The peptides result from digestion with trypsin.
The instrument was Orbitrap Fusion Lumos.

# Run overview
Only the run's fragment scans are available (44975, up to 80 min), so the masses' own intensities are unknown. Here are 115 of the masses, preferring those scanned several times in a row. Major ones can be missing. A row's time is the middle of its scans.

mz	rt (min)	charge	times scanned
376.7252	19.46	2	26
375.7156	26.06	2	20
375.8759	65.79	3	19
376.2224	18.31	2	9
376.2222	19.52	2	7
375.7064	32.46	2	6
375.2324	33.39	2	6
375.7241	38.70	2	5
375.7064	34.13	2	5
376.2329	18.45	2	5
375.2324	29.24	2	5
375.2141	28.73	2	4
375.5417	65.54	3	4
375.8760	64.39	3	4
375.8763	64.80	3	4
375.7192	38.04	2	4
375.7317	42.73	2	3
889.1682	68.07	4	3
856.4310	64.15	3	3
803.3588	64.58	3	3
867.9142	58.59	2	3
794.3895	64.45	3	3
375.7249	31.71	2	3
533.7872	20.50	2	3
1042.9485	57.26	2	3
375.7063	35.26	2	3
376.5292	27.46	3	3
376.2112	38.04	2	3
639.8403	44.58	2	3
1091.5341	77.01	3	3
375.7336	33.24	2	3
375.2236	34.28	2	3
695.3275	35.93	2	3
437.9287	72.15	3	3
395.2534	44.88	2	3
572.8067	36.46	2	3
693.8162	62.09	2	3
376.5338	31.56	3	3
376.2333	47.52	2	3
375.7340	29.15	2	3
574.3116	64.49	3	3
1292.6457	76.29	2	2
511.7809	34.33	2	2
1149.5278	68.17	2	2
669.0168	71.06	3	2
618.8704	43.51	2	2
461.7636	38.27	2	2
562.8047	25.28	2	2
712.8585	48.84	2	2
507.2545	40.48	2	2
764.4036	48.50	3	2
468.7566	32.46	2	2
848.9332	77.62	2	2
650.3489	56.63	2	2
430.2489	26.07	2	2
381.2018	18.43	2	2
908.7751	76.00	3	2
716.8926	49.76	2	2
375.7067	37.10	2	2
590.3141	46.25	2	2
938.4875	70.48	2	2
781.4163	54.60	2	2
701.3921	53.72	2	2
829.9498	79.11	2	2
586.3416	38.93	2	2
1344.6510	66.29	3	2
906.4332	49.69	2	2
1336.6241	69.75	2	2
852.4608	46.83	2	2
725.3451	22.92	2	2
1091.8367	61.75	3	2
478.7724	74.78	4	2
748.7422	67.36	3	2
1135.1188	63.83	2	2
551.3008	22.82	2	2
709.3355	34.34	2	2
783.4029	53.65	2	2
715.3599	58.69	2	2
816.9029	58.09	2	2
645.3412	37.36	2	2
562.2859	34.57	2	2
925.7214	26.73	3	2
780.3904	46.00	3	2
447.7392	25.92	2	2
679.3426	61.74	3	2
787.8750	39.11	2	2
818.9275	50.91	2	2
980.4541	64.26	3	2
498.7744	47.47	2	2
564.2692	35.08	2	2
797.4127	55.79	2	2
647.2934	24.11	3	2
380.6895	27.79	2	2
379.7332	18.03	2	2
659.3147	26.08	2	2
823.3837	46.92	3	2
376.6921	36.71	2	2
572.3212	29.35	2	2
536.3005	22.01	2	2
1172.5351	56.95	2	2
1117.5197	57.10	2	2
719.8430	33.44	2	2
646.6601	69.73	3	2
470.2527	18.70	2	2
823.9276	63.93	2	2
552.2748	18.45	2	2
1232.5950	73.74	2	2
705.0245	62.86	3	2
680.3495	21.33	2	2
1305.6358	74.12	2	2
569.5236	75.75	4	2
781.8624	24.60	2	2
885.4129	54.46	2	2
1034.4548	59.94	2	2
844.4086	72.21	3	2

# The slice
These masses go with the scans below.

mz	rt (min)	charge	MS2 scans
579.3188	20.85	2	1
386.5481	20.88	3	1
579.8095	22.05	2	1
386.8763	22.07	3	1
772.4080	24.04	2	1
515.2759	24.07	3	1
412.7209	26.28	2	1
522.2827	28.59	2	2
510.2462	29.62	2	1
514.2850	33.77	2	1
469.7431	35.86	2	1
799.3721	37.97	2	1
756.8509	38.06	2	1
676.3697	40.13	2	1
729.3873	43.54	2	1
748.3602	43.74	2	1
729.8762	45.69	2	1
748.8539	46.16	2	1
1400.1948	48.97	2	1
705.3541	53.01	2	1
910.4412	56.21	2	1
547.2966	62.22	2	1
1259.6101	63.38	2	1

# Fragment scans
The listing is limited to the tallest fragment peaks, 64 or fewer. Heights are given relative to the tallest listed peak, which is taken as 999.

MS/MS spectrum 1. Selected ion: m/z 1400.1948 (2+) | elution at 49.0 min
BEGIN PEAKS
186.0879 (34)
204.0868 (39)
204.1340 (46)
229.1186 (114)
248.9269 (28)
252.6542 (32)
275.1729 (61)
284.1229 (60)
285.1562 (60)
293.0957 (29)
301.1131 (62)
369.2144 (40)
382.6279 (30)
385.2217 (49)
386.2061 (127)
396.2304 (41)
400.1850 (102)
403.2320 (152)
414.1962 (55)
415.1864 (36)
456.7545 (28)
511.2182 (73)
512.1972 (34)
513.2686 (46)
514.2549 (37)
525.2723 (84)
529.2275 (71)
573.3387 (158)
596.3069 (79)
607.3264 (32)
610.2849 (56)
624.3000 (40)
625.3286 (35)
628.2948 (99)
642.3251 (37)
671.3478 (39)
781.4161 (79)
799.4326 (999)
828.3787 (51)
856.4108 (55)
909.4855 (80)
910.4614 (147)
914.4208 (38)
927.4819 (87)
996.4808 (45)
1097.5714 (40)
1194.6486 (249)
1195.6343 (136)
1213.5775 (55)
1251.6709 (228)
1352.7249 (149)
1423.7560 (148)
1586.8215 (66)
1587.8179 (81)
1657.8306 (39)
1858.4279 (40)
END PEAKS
Top hit: no peptide assigned

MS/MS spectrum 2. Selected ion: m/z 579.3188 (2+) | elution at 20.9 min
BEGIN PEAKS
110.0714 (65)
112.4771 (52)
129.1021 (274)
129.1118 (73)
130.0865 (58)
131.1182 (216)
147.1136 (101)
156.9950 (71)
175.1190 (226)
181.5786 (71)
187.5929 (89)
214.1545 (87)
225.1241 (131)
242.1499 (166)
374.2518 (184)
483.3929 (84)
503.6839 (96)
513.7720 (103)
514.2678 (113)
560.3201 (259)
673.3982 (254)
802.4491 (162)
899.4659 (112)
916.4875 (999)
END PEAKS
Top hit: LQNELADAKR - confident, 99%
Fragment annotation: y1 175.1190, y3 374.2518, y5 560.3201, y6 673.3982, y7 802.4491, y8 916.4875, b2 242.1499, y8-NH3 899.4659, y9-H2O^2 513.7720, y9-NH3^2 514.2678, b2-NH3 225.1241, a2 214.1545

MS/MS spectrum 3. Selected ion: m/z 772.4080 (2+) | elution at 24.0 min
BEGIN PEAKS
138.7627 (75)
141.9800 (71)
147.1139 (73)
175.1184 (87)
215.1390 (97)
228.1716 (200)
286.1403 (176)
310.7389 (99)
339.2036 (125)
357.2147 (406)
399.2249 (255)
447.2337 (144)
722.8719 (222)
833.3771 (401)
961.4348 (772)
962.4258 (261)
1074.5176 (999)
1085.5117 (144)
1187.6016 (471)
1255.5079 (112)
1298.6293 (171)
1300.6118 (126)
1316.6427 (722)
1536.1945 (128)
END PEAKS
Top hit: VKEILQEQEQSGR - confident, 99%
Fragment annotation: y1 175.1184, y4 447.2337, y7 833.3771, y8 961.4348, y9 1074.5176, y10 1187.6016, y11 1316.6427, y12^2 722.8719, b2 228.1716, b3 357.2147, y11-H2O 1298.6293, b3-H2O 339.2036

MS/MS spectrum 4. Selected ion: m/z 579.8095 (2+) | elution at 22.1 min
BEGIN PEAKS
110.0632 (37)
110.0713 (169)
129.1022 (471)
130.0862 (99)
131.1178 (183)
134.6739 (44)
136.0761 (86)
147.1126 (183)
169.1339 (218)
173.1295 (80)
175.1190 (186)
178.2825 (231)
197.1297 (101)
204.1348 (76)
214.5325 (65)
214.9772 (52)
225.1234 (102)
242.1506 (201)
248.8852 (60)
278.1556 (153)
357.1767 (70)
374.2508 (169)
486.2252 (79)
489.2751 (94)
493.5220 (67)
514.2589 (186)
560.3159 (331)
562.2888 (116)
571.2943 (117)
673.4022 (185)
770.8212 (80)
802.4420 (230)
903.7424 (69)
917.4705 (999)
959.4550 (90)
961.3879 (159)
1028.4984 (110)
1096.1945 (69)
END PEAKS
Compared with scan 2, the neutral mass is about 0.98 Da heavier. The peaks in common include scan 2's b2, y1, y3, y5, y6 and y7. Moved by the same mass: that scan's y8 to 917.4705.
Top hit: LQN(deam)ELADAKR - confident, 99%
Fragment annotation: y1 175.1190, y3 374.2508, y4 489.2751, y5 560.3159, y6 673.4022, y7 802.4420, y8 917.4705, b2 242.1506, b3 357.1767, b4 486.2252, y9-NH3 1028.4984, y9-H2O^2 514.2589, b2-NH3 225.1234, precursor-NH3^2 571.2943

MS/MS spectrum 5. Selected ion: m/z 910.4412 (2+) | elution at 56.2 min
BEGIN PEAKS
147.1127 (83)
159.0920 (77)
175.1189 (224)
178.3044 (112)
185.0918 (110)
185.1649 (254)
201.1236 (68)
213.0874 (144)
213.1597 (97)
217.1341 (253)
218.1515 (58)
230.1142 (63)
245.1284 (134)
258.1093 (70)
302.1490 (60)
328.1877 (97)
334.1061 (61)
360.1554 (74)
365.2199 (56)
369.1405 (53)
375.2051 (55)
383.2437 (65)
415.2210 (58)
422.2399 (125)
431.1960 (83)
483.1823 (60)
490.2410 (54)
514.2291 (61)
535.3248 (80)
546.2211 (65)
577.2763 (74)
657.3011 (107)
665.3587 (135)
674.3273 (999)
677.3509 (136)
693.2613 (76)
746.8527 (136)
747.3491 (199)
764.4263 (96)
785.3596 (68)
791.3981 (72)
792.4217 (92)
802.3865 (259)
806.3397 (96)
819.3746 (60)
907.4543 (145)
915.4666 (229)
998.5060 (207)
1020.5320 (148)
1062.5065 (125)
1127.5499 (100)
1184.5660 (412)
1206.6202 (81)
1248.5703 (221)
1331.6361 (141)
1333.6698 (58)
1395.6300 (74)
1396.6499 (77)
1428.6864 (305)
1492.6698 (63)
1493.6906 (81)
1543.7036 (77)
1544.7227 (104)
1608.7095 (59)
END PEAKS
Top hit: LVDPFGEM(ox)LQPSWER - confident, 99%
Fragment annotation: y1 175.1189, y3 490.2410, y4 577.2763, y5 674.3273, y6 802.3865, y7 915.4666, y8 1062.5065, y10 1248.5703, y11 1395.6300, y12^2 746.8527, b2 213.1597, b3 328.1877, y5-NH3 657.3011, y6-NH3 785.3596, y8-CH4SO 998.5060, y9-CH4SO 1127.5499, y10-CH4SO 1184.5660, y11-CH4SO 1331.6361, y12-CH4SO 1428.6864, a2 185.1649, internal PFG 302.1490, internal GEM(ox) 334.1061, internal DPF 360.1554, internal PFGE 431.1960, Imm-W 159.0920, y12^2 isotope 747.3491

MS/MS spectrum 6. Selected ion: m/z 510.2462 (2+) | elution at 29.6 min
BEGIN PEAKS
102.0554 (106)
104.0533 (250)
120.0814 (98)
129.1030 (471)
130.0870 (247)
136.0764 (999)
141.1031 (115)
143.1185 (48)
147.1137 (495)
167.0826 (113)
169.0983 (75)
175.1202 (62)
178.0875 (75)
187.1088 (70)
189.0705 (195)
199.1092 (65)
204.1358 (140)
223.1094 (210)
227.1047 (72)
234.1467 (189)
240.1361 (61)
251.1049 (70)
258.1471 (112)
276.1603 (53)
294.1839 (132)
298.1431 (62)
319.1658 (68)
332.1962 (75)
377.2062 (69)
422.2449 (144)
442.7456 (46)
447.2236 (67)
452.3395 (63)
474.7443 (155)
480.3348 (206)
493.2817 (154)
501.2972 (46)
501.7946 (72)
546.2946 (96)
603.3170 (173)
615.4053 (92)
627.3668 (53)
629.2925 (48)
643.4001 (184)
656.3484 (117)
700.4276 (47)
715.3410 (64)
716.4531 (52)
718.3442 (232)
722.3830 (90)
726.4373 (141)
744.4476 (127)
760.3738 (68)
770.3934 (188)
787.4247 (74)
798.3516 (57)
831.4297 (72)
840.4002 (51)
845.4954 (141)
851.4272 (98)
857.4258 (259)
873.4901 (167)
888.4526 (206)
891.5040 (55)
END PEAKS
Top hit: MGLN(deam)GVDNAK - confident, 99%
Fragment annotation: y1 147.1137, y3 332.1962, y4 447.2236, y5 546.2946, y6 603.3170, y7 718.3442, y8 831.4297, y9 888.4526, b2 189.0705, y1-H2O 129.1030, y1-NH3 130.0870, Imm-M 104.0533

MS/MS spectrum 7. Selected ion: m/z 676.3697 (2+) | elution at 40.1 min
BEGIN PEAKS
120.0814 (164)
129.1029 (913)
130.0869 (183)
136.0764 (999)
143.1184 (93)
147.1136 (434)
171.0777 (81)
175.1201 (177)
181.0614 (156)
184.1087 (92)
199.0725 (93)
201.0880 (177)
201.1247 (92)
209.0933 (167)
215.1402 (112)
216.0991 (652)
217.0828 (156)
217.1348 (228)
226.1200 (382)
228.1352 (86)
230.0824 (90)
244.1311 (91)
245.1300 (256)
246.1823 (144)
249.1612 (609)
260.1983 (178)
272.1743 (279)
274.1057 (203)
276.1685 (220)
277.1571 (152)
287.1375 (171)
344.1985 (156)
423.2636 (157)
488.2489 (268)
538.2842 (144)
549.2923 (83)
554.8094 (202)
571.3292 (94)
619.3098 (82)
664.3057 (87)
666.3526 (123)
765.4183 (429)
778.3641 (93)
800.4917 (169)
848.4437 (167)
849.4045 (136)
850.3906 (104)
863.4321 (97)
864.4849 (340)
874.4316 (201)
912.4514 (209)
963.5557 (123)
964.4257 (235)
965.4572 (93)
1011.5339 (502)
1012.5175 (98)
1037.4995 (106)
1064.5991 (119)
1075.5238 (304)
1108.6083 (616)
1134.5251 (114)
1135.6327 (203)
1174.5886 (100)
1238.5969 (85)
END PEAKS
Top hit: DKPFVVQYEVK - confident, 99%
Fragment annotation: y1 147.1136, y2 246.1823, y4 538.2842, y5 666.3526, y6 765.4183, y7 864.4849, y9 1108.6083, y9^2 554.8094, b2 244.1311, b4 488.2489, y1-H2O 129.1029, y1-NH3 130.0869, b2-H2O 226.1200, internal PFV 344.1985, internal PFVVQ 571.3292, Imm-F 120.0814, Imm-Y 136.0764

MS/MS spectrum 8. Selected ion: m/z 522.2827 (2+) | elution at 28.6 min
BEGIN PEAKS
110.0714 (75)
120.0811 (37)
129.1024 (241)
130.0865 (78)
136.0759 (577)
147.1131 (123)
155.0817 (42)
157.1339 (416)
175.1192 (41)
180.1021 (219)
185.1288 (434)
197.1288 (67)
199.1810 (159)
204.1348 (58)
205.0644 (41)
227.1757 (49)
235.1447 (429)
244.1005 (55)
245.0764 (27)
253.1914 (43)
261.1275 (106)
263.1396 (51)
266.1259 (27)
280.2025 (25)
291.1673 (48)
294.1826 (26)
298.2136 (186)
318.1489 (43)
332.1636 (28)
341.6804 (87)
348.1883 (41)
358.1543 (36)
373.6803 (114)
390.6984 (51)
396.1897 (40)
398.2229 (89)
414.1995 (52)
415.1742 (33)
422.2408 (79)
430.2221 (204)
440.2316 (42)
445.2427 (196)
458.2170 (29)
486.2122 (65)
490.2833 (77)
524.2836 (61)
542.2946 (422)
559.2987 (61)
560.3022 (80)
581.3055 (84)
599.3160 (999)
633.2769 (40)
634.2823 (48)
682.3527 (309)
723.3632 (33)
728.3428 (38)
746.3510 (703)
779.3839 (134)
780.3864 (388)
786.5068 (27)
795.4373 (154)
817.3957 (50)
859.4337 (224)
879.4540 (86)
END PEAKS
Top hit: ALIM(ox)GPPGSGK - confident, 98%
Fragment annotation: y1 147.1131, y2 204.1348, y3 291.1673, y4 348.1883, y6 542.2946, y8 746.3510, y8^2 373.6803, y9 859.4337, y9^2 430.2221, b2 185.1288, b3 298.2136, y1-H2O 129.1024, y1-NH3 130.0865, y6-H2O 524.2836, y6-NH3^2 263.1396, y8-CH4SO 682.3527, y8-H2O 728.3428, y8-CH4SO^2 341.6804, y9-CH4SO 795.4373, y9-CH4SO^2 398.2229, b3-H2O 280.2025, a2 157.1339, precursor-CH4SO^2 490.2833, internal GP 155.0817, internal LI-CO 199.1810, internal M(ox)G 205.0644, internal LI 227.1757, internal IM(ox) 261.1275, internal IM(ox)G 318.1489, internal PPGSG 396.1897

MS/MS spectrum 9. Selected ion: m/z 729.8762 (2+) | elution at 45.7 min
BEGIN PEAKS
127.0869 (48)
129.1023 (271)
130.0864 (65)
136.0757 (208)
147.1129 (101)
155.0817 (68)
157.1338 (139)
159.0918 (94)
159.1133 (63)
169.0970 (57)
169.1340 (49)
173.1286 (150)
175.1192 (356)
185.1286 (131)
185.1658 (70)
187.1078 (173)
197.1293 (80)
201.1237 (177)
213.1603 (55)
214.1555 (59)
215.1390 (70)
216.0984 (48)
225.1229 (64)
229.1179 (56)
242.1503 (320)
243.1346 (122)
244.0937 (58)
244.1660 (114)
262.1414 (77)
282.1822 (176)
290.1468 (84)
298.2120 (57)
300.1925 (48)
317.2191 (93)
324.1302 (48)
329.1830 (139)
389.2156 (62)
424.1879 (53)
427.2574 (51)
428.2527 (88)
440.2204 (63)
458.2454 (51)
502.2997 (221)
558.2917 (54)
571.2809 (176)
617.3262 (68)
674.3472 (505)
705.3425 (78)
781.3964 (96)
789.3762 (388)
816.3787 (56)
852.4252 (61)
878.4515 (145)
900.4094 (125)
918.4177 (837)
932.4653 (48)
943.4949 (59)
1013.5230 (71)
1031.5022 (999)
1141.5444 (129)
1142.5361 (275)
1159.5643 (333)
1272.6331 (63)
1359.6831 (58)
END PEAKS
Top hit: VSIQLEN(deam)GN(deam)LVDR - confident, 99%
Fragment annotation: y1 175.1192, y2 290.1468, y3 389.2156, y4 502.2997, y5 617.3262, y6 674.3472, y7 789.3762, y8 918.4177, y9 1031.5022, y10 1159.5643, y12 1359.6831, b2 187.1078, b3 300.1925, b4 428.2527, y8-H2O 900.4094, y10-H2O 1141.5444, y10-NH3 1142.5361, y10-H2O^2 571.2809, b2-H2O 169.0970, b3-H2O 282.1822, a2 159.1133, internal SI-CO 173.1286, internal LV-CO 185.1658, internal SI 201.1237, internal LV 213.1603, internal IQ-CO 214.1555, internal LE-CO 215.1390, internal LE-H2O 225.1229, internal N(deam)L 229.1179, internal IQ 242.1503, internal LE 243.1346, internal SIQ 329.1830

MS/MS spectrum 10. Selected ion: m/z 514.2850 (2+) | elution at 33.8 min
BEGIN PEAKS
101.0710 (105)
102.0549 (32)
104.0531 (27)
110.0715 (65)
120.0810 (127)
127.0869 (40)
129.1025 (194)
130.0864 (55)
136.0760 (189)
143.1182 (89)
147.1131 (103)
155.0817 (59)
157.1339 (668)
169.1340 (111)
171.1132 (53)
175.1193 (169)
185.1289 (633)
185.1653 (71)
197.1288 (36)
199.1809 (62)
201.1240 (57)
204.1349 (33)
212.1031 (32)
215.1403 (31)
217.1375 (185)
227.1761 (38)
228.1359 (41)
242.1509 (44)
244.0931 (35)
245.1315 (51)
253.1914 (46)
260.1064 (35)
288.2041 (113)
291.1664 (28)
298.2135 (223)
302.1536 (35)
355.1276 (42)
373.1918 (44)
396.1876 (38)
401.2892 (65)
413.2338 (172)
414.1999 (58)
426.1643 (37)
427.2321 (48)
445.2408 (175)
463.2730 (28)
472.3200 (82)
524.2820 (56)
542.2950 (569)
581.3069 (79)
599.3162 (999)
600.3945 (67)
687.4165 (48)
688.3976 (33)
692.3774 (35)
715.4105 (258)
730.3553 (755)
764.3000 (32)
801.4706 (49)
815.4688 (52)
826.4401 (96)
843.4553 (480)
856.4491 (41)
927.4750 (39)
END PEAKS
Against scan 8, this peptide measures about 16.00 Da lighter. The peaks in common include scan 8's b2, b3, y1, y2, y3 and y6. Shifted by that mass: scan 8's y8 to 730.3553.
Top hit: ALIMGPPGSGK - confident, 98%
Fragment annotation: y1 147.1131, y2 204.1349, y3 291.1664, y5 445.2408, y6 542.2950, y7 599.3162, y8 730.3553, b2 185.1289, b3 298.2135, y1-H2O 129.1025, y1-NH3 130.0864, y5-H2O 427.2321, y6-H2O 524.2820, y7-H2O 581.3069, a2 157.1339, internal GP-CO 127.0869, internal GP 155.0817, internal LI-CO 199.1809, internal IM-CO 217.1375, internal LI 227.1761, internal IM 245.1315, internal IMG 302.1536, internal PPGSG 396.1876, Imm-M 104.0531

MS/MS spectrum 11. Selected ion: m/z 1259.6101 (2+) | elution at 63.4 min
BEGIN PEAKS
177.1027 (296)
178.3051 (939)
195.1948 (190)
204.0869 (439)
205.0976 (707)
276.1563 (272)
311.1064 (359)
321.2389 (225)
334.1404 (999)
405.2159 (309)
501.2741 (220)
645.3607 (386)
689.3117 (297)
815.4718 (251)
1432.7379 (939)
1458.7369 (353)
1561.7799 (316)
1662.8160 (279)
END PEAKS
Top hit: GFEVLYM(ox)TEPIDEYAVQQLKE - fairly confident, 90%
Fragment annotation: y2 276.1563, y5 645.3607, y7 815.4718, y12 1432.7379, y13 1561.7799, y14 1662.8160, b2 205.0976, b3 334.1404, a2 177.1027, internal YM(ox) 311.1064, internal PIDEYA 689.3117

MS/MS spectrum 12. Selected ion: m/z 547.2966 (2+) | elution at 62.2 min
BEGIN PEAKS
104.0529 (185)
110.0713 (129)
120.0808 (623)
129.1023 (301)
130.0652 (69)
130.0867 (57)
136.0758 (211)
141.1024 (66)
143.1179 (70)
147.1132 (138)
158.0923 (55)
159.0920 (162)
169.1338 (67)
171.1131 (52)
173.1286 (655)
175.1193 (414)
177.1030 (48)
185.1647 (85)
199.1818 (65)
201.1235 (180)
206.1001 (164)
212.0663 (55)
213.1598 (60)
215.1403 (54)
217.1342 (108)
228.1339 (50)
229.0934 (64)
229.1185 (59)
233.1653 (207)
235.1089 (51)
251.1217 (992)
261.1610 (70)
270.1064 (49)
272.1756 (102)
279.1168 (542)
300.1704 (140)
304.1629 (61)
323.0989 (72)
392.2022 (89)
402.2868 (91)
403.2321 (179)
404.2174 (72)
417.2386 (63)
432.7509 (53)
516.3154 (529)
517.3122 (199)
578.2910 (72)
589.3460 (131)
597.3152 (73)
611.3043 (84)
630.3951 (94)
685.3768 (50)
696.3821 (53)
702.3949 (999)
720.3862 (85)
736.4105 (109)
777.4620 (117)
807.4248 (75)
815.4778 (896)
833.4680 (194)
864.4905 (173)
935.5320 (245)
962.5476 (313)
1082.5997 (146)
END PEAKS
Top hit: MFLWLVER - confident, 99%
Fragment annotation: y1 175.1193, y2 304.1629, y3 403.2321, y4 516.3154, y5 702.3949, y6 815.4778, y7 962.5476, b2 279.1168, b3 392.2022, y1-NH3 158.0923, a2 251.1217, internal LV-CO 185.1647, internal LV 213.1598, internal VE 229.1185, internal FL-CO 233.1653, internal FL 261.1610, internal LW-CO 272.1756, internal LW 300.1704, Imm-M 104.0529, Imm-F 120.0808, Imm-W 159.0920
Probably co-isolated: SLNNQFASFIDKVR/3 at m/z 546.96, with b2 201.1235, y4 517.3122, y5 630.3951, y6 777.4620, y7 864.4905, y8 935.5320, y9 1082.5997

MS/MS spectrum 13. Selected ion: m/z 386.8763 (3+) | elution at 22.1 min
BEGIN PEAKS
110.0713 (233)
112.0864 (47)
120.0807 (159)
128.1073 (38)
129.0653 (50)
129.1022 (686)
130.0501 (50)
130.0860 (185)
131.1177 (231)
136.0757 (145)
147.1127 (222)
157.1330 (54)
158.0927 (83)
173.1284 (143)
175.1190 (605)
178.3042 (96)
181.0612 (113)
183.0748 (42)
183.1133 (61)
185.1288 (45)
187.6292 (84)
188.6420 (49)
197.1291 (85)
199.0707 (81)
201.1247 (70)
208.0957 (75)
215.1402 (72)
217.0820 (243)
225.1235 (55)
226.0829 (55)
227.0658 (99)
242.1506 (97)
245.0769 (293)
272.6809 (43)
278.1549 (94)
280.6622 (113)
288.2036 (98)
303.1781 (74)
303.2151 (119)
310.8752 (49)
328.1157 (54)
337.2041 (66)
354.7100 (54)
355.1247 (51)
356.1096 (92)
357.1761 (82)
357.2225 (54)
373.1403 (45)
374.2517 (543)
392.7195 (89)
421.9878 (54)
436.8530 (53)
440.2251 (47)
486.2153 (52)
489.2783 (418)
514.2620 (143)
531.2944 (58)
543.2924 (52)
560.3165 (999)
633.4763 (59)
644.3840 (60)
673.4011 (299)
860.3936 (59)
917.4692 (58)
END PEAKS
Same neutral mass as scan 4, in a different charge state and at about the same time. Recurring here: that scan's b3, b4, y1, y3, y4, y5, y6 and y8.
Top hit: LQN(deam)ELADAKR - confident, 99%
Fragment annotation: y1 175.1190, y2 303.2151, y3 374.2517, y3^2 187.6292, y4 489.2783, y5 560.3165, y5^2 280.6622, y6 673.4011, y6^2 337.2041, y8 917.4692, b2 242.1506, b3 357.1761, b4 486.2153, y1-NH3 158.0927, y3-NH3 357.2225, y5-NH3 543.2924, y7-H2O^2 392.7195, y9-H2O^2 514.2620, b2-NH3 225.1235, internal LA-CO 157.1330, internal LA 185.1288, internal N(deam)E-CO 217.0820, internal N(deam)E-H2O 227.0658, internal N(deam)E 245.0769, Imm-R-NH3 112.0864

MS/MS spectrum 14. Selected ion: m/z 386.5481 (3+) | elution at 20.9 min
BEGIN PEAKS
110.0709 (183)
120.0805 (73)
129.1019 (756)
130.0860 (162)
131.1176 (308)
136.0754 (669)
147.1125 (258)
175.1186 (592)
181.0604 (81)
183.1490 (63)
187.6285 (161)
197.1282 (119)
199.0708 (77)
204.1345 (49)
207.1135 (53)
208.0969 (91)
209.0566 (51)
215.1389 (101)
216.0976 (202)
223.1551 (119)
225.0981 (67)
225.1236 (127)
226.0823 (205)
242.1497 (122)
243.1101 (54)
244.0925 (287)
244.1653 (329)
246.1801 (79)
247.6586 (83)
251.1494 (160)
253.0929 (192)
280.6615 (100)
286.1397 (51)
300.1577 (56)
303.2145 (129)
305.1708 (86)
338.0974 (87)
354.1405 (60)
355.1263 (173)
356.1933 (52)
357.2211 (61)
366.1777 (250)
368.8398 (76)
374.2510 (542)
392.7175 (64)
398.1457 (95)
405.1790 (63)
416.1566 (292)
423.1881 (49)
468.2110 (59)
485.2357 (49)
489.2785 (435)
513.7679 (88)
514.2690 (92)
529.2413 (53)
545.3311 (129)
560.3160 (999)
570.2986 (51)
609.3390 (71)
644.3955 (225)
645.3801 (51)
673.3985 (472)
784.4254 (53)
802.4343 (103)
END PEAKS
Same neutral mass as scan 2, at another charge and at about the same time. Shared peaks include that scan's b2, y1, y3, y5, y6 and y7.
Top hit: LQNELADAKR - confident, 99%
Fragment annotation: y1 175.1186, y2 303.2145, y3 374.2510, y3^2 187.6285, y4 489.2785, y5 560.3160, y5^2 280.6615, y6 673.3985, y7 802.4343, b2 242.1497, b3 356.1933, b4 485.2357, y3-NH3 357.2211, y7-H2O 784.4254, y7-H2O^2 392.7175, y9-H2O^2 513.7679, b2-NH3 225.1236, b4-NH3 468.2110, internal LAD 300.1577, y9-H2O^2 isotope 514.2690

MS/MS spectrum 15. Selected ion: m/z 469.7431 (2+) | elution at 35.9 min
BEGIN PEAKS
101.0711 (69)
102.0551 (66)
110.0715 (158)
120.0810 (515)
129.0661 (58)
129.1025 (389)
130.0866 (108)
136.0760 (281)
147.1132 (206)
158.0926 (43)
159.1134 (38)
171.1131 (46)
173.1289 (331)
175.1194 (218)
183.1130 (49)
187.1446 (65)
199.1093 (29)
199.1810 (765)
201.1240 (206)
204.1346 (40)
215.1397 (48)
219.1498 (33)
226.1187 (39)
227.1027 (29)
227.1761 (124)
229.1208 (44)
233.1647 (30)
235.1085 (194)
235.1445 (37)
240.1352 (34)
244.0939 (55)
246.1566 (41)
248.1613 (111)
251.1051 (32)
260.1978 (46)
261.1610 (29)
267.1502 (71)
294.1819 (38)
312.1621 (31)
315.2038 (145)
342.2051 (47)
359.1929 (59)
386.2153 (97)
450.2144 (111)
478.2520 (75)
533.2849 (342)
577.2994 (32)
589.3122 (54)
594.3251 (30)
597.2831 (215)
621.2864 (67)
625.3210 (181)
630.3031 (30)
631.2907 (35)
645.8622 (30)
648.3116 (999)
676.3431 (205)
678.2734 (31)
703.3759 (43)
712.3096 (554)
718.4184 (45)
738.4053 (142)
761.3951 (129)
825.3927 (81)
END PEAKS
Top hit: LIDFGM(ox)AR - confident, 99%
Fragment annotation: y1 175.1194, y2 246.1566, y4 450.2144, y5 597.2831, y6 712.3096, y7 825.3927, b2 227.1761, b3 342.2051, y1-NH3 158.0926, y4-CH4SO 386.2153, y5-CH4SO 533.2849, y6-CH4SO 648.3116, y7-CH4SO 761.3951, a2 199.1810, Imm-F 120.0810

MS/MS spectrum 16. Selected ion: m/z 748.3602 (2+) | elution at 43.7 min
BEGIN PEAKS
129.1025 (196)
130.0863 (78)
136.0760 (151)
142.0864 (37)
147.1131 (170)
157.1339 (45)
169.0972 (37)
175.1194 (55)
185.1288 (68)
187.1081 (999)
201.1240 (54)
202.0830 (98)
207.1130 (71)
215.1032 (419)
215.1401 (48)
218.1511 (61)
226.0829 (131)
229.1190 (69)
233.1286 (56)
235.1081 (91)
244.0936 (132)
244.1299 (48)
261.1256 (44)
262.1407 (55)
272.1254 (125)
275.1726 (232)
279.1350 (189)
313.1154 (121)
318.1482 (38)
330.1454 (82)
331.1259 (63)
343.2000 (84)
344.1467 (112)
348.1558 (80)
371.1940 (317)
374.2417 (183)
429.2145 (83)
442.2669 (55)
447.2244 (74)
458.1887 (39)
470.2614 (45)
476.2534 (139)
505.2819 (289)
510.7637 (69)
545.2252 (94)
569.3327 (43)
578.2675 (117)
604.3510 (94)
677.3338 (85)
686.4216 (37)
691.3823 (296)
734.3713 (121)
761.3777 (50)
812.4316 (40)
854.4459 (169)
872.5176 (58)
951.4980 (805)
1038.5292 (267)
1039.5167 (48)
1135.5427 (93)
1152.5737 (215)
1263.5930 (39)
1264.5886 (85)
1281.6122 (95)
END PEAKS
Top hit: DVQ(deam)NSPYSVMVGAK - confident, 99%
Fragment annotation: y1 147.1131, y2 218.1511, y3 275.1726, y4 374.2417, y5 505.2819, y6 604.3510, y7 691.3823, y8 854.4459, y9 951.4980, y9^2 476.2534, y10 1038.5292, y11 1152.5737, y12 1281.6122, b2 215.1032, b3 344.1467, b4 458.1887, b5 545.2252, y1-H2O 129.1025, y1-NH3 130.0863, y2-NH3 201.1240, y10-H2O^2 510.7637, y11-NH3 1135.5427, y12-NH3 1264.5886, a2 187.1081, internal NS 202.0830, internal VQ(deam) 229.1190, internal PY-CO 233.1286, internal Q(deam)N 244.0936, internal PY 261.1256, internal Q(deam)NS-H2O 313.1154, internal SVM 318.1482, internal SPY-H2O 330.1454, internal Q(deam)NS 331.1259, internal SPY 348.1558, internal PYSV 447.2244, internal PYSVM 578.2675, internal PYSVMV 677.3338, Imm-Y 136.0760

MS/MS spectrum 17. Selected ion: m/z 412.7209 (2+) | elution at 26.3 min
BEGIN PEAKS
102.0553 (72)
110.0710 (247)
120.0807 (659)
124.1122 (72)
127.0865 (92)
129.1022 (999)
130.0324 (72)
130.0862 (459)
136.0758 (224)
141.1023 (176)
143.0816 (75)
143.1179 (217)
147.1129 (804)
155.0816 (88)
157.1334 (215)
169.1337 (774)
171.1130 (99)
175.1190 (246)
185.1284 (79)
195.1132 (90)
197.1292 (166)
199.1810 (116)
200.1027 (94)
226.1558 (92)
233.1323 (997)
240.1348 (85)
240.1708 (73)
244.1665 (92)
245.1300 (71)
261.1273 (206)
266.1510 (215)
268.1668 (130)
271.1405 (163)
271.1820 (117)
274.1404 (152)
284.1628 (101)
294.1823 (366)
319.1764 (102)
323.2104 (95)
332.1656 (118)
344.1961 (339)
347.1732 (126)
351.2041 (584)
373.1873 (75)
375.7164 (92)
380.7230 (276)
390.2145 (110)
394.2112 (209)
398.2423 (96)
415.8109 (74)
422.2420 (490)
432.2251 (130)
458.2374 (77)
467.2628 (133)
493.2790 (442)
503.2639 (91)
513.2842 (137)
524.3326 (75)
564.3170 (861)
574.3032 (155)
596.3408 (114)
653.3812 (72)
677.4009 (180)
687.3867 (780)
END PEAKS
Top hit: M(ox)LAAKM(ox)K - leaning, 80%
Fragment annotation: y1 147.1129, y3 422.2420, y4 493.2790, y5 564.3170, y6 677.4009, b2 261.1273, b3 332.1656, b5^2 266.1510, y1-H2O 129.1022, y1-NH3 130.0862, b2-CH4SO 197.1292, b3-CH4SO 268.1668, b5-H2O 513.2842, a2 233.1323, precursor-CH4SO^2 380.7230, internal AKM(ox) 347.1732

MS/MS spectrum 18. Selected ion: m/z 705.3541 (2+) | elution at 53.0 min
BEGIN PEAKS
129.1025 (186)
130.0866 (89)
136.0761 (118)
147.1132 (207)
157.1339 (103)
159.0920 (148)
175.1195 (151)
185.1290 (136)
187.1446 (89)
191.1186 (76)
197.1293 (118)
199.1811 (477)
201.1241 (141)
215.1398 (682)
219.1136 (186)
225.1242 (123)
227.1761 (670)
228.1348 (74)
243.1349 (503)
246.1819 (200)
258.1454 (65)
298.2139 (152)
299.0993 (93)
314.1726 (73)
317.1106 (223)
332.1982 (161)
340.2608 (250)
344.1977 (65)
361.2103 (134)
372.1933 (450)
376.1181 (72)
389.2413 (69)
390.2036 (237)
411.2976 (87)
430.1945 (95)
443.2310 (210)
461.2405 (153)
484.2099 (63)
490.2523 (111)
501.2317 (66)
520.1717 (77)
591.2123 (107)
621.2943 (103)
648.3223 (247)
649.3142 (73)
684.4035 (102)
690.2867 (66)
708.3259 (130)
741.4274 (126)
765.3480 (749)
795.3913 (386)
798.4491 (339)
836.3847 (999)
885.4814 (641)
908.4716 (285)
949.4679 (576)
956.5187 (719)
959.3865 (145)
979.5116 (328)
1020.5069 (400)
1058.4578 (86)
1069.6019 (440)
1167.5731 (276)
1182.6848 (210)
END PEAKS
Top hit: ELFALAGSMEDVK - confident, 99%
Fragment annotation: y1 147.1132, y2 246.1819, y3 361.2103, y4 490.2523, y5 621.2943, y6 708.3259, y7 765.3480, y8 836.3847, y9 949.4679, y10 1020.5069, y11 1167.5731, b2 243.1349, b3 390.2036, b4 461.2405, y1-H2O 129.1025, y1-NH3 130.0866, b2-H2O 225.1242, b3-H2O 372.1933, b4-H2O 443.2310, a2 215.1398, internal AL-CO 157.1339, internal AL 185.1290, internal FA-CO 191.1186, internal FA 219.1136, internal LFA 332.1982, internal MED 376.1181
Probably co-isolated: DSNLALFGSDLEK/2 at m/z 704.85, with b3 317.1106, y3 389.2413, b4 430.1945, b5 501.2317, y6 648.3223, y7 795.3913, y8 908.4716, y9 979.5116

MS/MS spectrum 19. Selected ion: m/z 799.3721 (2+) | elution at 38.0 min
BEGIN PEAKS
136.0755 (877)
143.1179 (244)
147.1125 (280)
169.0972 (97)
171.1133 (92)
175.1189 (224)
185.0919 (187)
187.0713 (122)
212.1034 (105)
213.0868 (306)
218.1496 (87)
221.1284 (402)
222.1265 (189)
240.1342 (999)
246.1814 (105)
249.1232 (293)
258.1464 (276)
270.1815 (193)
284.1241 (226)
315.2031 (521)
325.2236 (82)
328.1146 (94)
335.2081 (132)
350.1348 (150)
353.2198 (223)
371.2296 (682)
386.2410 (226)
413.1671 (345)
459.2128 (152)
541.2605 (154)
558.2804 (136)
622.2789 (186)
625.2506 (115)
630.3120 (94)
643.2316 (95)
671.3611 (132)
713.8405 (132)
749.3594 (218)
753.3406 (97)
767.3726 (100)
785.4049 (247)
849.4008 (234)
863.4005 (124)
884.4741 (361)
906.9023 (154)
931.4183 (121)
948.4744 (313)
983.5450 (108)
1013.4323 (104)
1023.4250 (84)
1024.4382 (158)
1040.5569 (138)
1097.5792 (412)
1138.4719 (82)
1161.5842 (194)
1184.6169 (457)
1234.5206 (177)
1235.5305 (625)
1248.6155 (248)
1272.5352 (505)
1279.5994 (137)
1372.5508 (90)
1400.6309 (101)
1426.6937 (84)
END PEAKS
Top hit: DAYSGGVVNLYHM(ox)R - fairly confident, 90%
Fragment annotation: y1 175.1189, y3 459.2128, y4 622.2789, y6 849.4008, y7 948.4744, y10 1161.5842, y11 1248.6155, b2 187.0713, b3 350.1348, y4-CH4SO 558.2804, y5-CH4SO 671.3611, y6-CH4SO 785.4049, y7-CH4SO 884.4741, y8-CH4SO 983.5450, y9-CH4SO 1040.5569, y10-CH4SO 1097.5792, y11-CH4SO 1184.6169, precursor-CH4SO^2 767.3726, Imm-Y 136.0755

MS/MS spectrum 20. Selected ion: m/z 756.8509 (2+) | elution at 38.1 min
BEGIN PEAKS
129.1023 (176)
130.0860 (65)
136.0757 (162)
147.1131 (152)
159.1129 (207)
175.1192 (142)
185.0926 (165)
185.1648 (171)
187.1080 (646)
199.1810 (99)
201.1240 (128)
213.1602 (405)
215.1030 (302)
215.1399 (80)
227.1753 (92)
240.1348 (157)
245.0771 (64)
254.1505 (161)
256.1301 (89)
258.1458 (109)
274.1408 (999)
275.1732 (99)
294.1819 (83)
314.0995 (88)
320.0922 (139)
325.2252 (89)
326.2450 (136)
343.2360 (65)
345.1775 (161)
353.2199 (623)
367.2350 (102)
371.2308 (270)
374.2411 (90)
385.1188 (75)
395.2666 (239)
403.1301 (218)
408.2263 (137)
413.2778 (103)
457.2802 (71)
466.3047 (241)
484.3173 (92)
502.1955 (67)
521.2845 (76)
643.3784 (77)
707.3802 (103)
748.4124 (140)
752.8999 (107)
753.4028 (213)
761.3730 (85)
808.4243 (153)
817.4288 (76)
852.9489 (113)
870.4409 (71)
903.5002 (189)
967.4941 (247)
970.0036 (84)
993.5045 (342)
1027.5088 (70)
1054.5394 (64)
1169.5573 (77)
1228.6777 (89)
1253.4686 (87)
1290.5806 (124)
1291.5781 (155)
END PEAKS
Relative to scan 16, this peptide measures about 16.98 Da heavier. The peaks in common include scan 16's b2, y1, y3 and y4. Moved by the same mass: scan 16's y11 to 1169.5573.
Top hit: DVQ(deam)N(deam)SPYSVM(ox)VGAK - fairly confident, 85%; or DVQN(deam)SPYSVM(ox)VGAK with an M+1 precursor - doubtful, 10%
A deamidated peptide is hard to tell from a heavier isotope of the unmodified one.
Fragment annotation (first sequence): y1 147.1131, y3 275.1732, y4 374.2411, y5 521.2845, y7 707.3802, y8 870.4409, y9 967.4941, y10 1054.5394, y11 1169.5573, b2 215.1030, y1-H2O 129.1023, y1-NH3 130.0860, y2-NH3 201.1240, y3-NH3 258.1458, y5-CH4SO 457.2802, y7-CH4SO 643.3784, y9-CH4SO 903.5002, a2 187.1080, Imm-Y 136.0757

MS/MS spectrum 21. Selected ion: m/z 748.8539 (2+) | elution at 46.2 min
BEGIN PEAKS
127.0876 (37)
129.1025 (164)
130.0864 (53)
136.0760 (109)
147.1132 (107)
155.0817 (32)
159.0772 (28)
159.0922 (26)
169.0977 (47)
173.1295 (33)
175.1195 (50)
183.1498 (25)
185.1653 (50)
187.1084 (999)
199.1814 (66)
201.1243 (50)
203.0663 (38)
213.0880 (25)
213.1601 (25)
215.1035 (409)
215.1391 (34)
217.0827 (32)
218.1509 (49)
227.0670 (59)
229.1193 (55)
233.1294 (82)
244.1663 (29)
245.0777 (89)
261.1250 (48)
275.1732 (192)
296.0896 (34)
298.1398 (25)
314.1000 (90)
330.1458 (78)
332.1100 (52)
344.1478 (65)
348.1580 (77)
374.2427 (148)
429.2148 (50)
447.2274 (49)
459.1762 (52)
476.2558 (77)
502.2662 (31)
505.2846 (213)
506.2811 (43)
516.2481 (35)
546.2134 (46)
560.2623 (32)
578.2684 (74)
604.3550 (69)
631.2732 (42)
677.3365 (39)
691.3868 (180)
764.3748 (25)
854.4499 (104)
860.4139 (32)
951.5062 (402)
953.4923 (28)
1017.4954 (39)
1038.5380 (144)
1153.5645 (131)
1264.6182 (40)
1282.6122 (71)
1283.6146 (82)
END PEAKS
Compared with scan 16, the neutral mass is about 0.99 Da heavier. Shared peaks include that scan's y4, y5, y6, y7, y8, y9, y9^2 and y10. Shifted by that mass: scan 16's b4 to 459.1762, b5 to 546.2134, y11 to 1153.5645, y12 to 1282.6122.
Top hit: DVQ(deam)N(deam)SPYSVMVGAK - confident, 99%
Fragment annotation: y1 147.1132, y2 218.1509, y3 275.1732, y4 374.2427, y5 505.2846, y6 604.3550, y7 691.3868, y8 854.4499, y9 951.5062, y9^2 476.2558, y10 1038.5380, y11 1153.5645, y12 1282.6122, b2 215.1035, b3 344.1478, b4 459.1762, b5 546.2134, y1-H2O 129.1025, y1-NH3 130.0864, y2-NH3 201.1243, a2 187.1084, internal N(deam)S 203.0663, internal Q(deam)N(deam)-CO 217.0827, internal VQ(deam) 229.1193, internal PY-CO 233.1294, internal Q(deam)N(deam) 245.0777, internal PY 261.1250, internal Q(deam)N(deam)S-H2O 314.1000, internal SPY-H2O 330.1458, internal Q(deam)N(deam)S 332.1100, internal SPY 348.1580, internal PYSV 447.2274, internal PYSVM 578.2684, internal PYSVMV 677.3365, Imm-Y 136.0760, y12 isotope 1283.6146

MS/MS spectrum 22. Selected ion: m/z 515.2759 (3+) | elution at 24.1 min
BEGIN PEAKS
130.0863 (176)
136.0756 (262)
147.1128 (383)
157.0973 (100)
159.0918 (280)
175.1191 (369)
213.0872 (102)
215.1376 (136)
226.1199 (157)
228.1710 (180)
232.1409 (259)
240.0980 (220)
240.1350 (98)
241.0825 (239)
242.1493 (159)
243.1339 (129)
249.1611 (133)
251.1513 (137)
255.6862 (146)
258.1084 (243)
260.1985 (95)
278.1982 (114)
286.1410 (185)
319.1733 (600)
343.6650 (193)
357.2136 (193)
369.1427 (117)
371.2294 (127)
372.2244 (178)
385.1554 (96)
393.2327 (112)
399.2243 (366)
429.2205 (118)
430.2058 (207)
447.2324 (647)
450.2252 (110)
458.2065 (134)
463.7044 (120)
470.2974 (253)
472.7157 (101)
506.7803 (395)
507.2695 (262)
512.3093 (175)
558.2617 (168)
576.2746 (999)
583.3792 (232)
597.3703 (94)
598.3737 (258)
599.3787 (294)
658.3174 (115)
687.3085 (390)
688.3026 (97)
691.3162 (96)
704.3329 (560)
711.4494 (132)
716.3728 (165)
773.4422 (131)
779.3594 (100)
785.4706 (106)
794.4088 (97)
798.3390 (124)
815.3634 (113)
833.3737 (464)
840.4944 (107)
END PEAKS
Same neutral mass as scan 3, at another charge and at about the same time. The peaks in common include that scan's b2, b3, y1, y4 and y7.
Top hit: VKEILQEQEQSGR - confident, 99%
Fragment annotation: y1 175.1191, y2 232.1409, y3 319.1733, y4 447.2324, y5 576.2746, y6 704.3329, y7 833.3737, b2 228.1710, b3 357.2136, b4 470.2974, b5 583.3792, y4-H2O 429.2205, y4-NH3 430.2058, y5-H2O 558.2617, y6-NH3 687.3085, y6-H2O^2 343.6650, y7-H2O 815.3634, internal EI-CO 215.1376, internal QE-H2O 240.0980, internal LQ 242.1493, internal EI 243.1339, internal QE 258.1084, internal KEI 371.2294

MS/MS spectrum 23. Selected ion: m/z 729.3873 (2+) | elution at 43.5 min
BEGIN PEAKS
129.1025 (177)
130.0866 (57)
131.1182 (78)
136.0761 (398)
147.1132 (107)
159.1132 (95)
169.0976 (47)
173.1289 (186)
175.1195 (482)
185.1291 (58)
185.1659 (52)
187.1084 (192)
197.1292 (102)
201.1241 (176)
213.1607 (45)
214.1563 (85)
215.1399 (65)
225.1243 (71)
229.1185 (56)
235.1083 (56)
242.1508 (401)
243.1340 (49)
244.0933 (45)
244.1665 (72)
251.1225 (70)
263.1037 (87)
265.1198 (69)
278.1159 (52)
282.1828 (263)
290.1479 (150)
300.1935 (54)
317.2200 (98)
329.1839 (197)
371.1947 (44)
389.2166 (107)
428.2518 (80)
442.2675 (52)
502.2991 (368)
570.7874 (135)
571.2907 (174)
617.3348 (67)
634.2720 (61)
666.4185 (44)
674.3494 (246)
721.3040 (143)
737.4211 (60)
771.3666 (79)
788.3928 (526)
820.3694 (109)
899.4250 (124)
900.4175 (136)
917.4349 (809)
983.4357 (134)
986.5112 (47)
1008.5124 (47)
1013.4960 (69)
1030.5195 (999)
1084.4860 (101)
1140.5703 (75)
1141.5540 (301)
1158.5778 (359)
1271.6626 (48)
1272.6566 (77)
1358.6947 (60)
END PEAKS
Relative to scan 9, this peptide measures about 0.98 Da lighter. Shared peaks include that scan's b2, b3, b4, y1, y2, y3, y4 and y6. Moved by the same mass: that scan's y7 to 788.3928, y8 to 917.4349, y9 to 1030.5195, y10 to 1158.5778, y12 to 1358.6947.
Top hit: VSIQLENGN(deam)LVDR - confident, 99%
Fragment annotation: y1 175.1195, y2 290.1479, y3 389.2166, y4 502.2991, y6 674.3494, y7 788.3928, y8 917.4349, y9 1030.5195, y10 1158.5778, y11 1271.6626, y12 1358.6947, b2 187.1084, b3 300.1935, b4 428.2518, y7-NH3 771.3666, y8-H2O 899.4250, y9-NH3 1013.4960, y10-H2O 1140.5703, y10-NH3 1141.5540, y10-H2O^2 570.7874, b2-H2O 169.0976, b3-H2O 282.1828, a2 159.1132, internal SI-CO 173.1289, internal LV-CO 185.1659, internal SI 201.1241, internal LV 213.1607, internal IQ-CO 214.1563, internal LE-CO 215.1399, internal LE-H2O 225.1243, internal N(deam)L 229.1185, internal IQ 242.1508, internal LE 243.1340, internal EN 244.0933, internal SIQ 329.1839, internal QLE 371.1947, internal SIQL 442.2675, y10-H2O^2 isotope 571.2907

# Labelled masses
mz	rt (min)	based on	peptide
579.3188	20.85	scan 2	LQNELADAKR
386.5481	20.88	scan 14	LQNELADAKR
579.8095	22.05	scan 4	LQN(deam)ELADAKR
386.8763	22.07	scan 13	LQN(deam)ELADAKR
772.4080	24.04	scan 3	VKEILQEQEQSGR
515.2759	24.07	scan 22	VKEILQEQEQSGR
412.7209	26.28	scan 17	M(ox)LAAKM(ox)K (uncertain)
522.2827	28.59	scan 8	ALIM(ox)GPPGSGK
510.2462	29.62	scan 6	MGLN(deam)GVDNAK
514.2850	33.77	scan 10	ALIMGPPGSGK
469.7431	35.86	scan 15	LIDFGM(ox)AR
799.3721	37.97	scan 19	DAYSGGVVNLYHM(ox)R
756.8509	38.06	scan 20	DVQ(deam)N(deam)SPYSVM(ox)VGAK
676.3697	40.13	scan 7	DKPFVVQYEVK
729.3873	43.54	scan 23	VSIQLENGN(deam)LVDR
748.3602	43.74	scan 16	DVQ(deam)NSPYSVMVGAK
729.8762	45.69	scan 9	VSIQLEN(deam)GN(deam)LVDR
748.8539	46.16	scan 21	DVQ(deam)N(deam)SPYSVMVGAK
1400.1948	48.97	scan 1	unlabelled
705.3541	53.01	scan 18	ELFALAGSMEDVK
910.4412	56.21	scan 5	LVDPFGEM(ox)LQPSWER
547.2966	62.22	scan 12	MFLWLVER
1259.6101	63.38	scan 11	GFEVLYM(ox)TEPIDEYAVQQLKE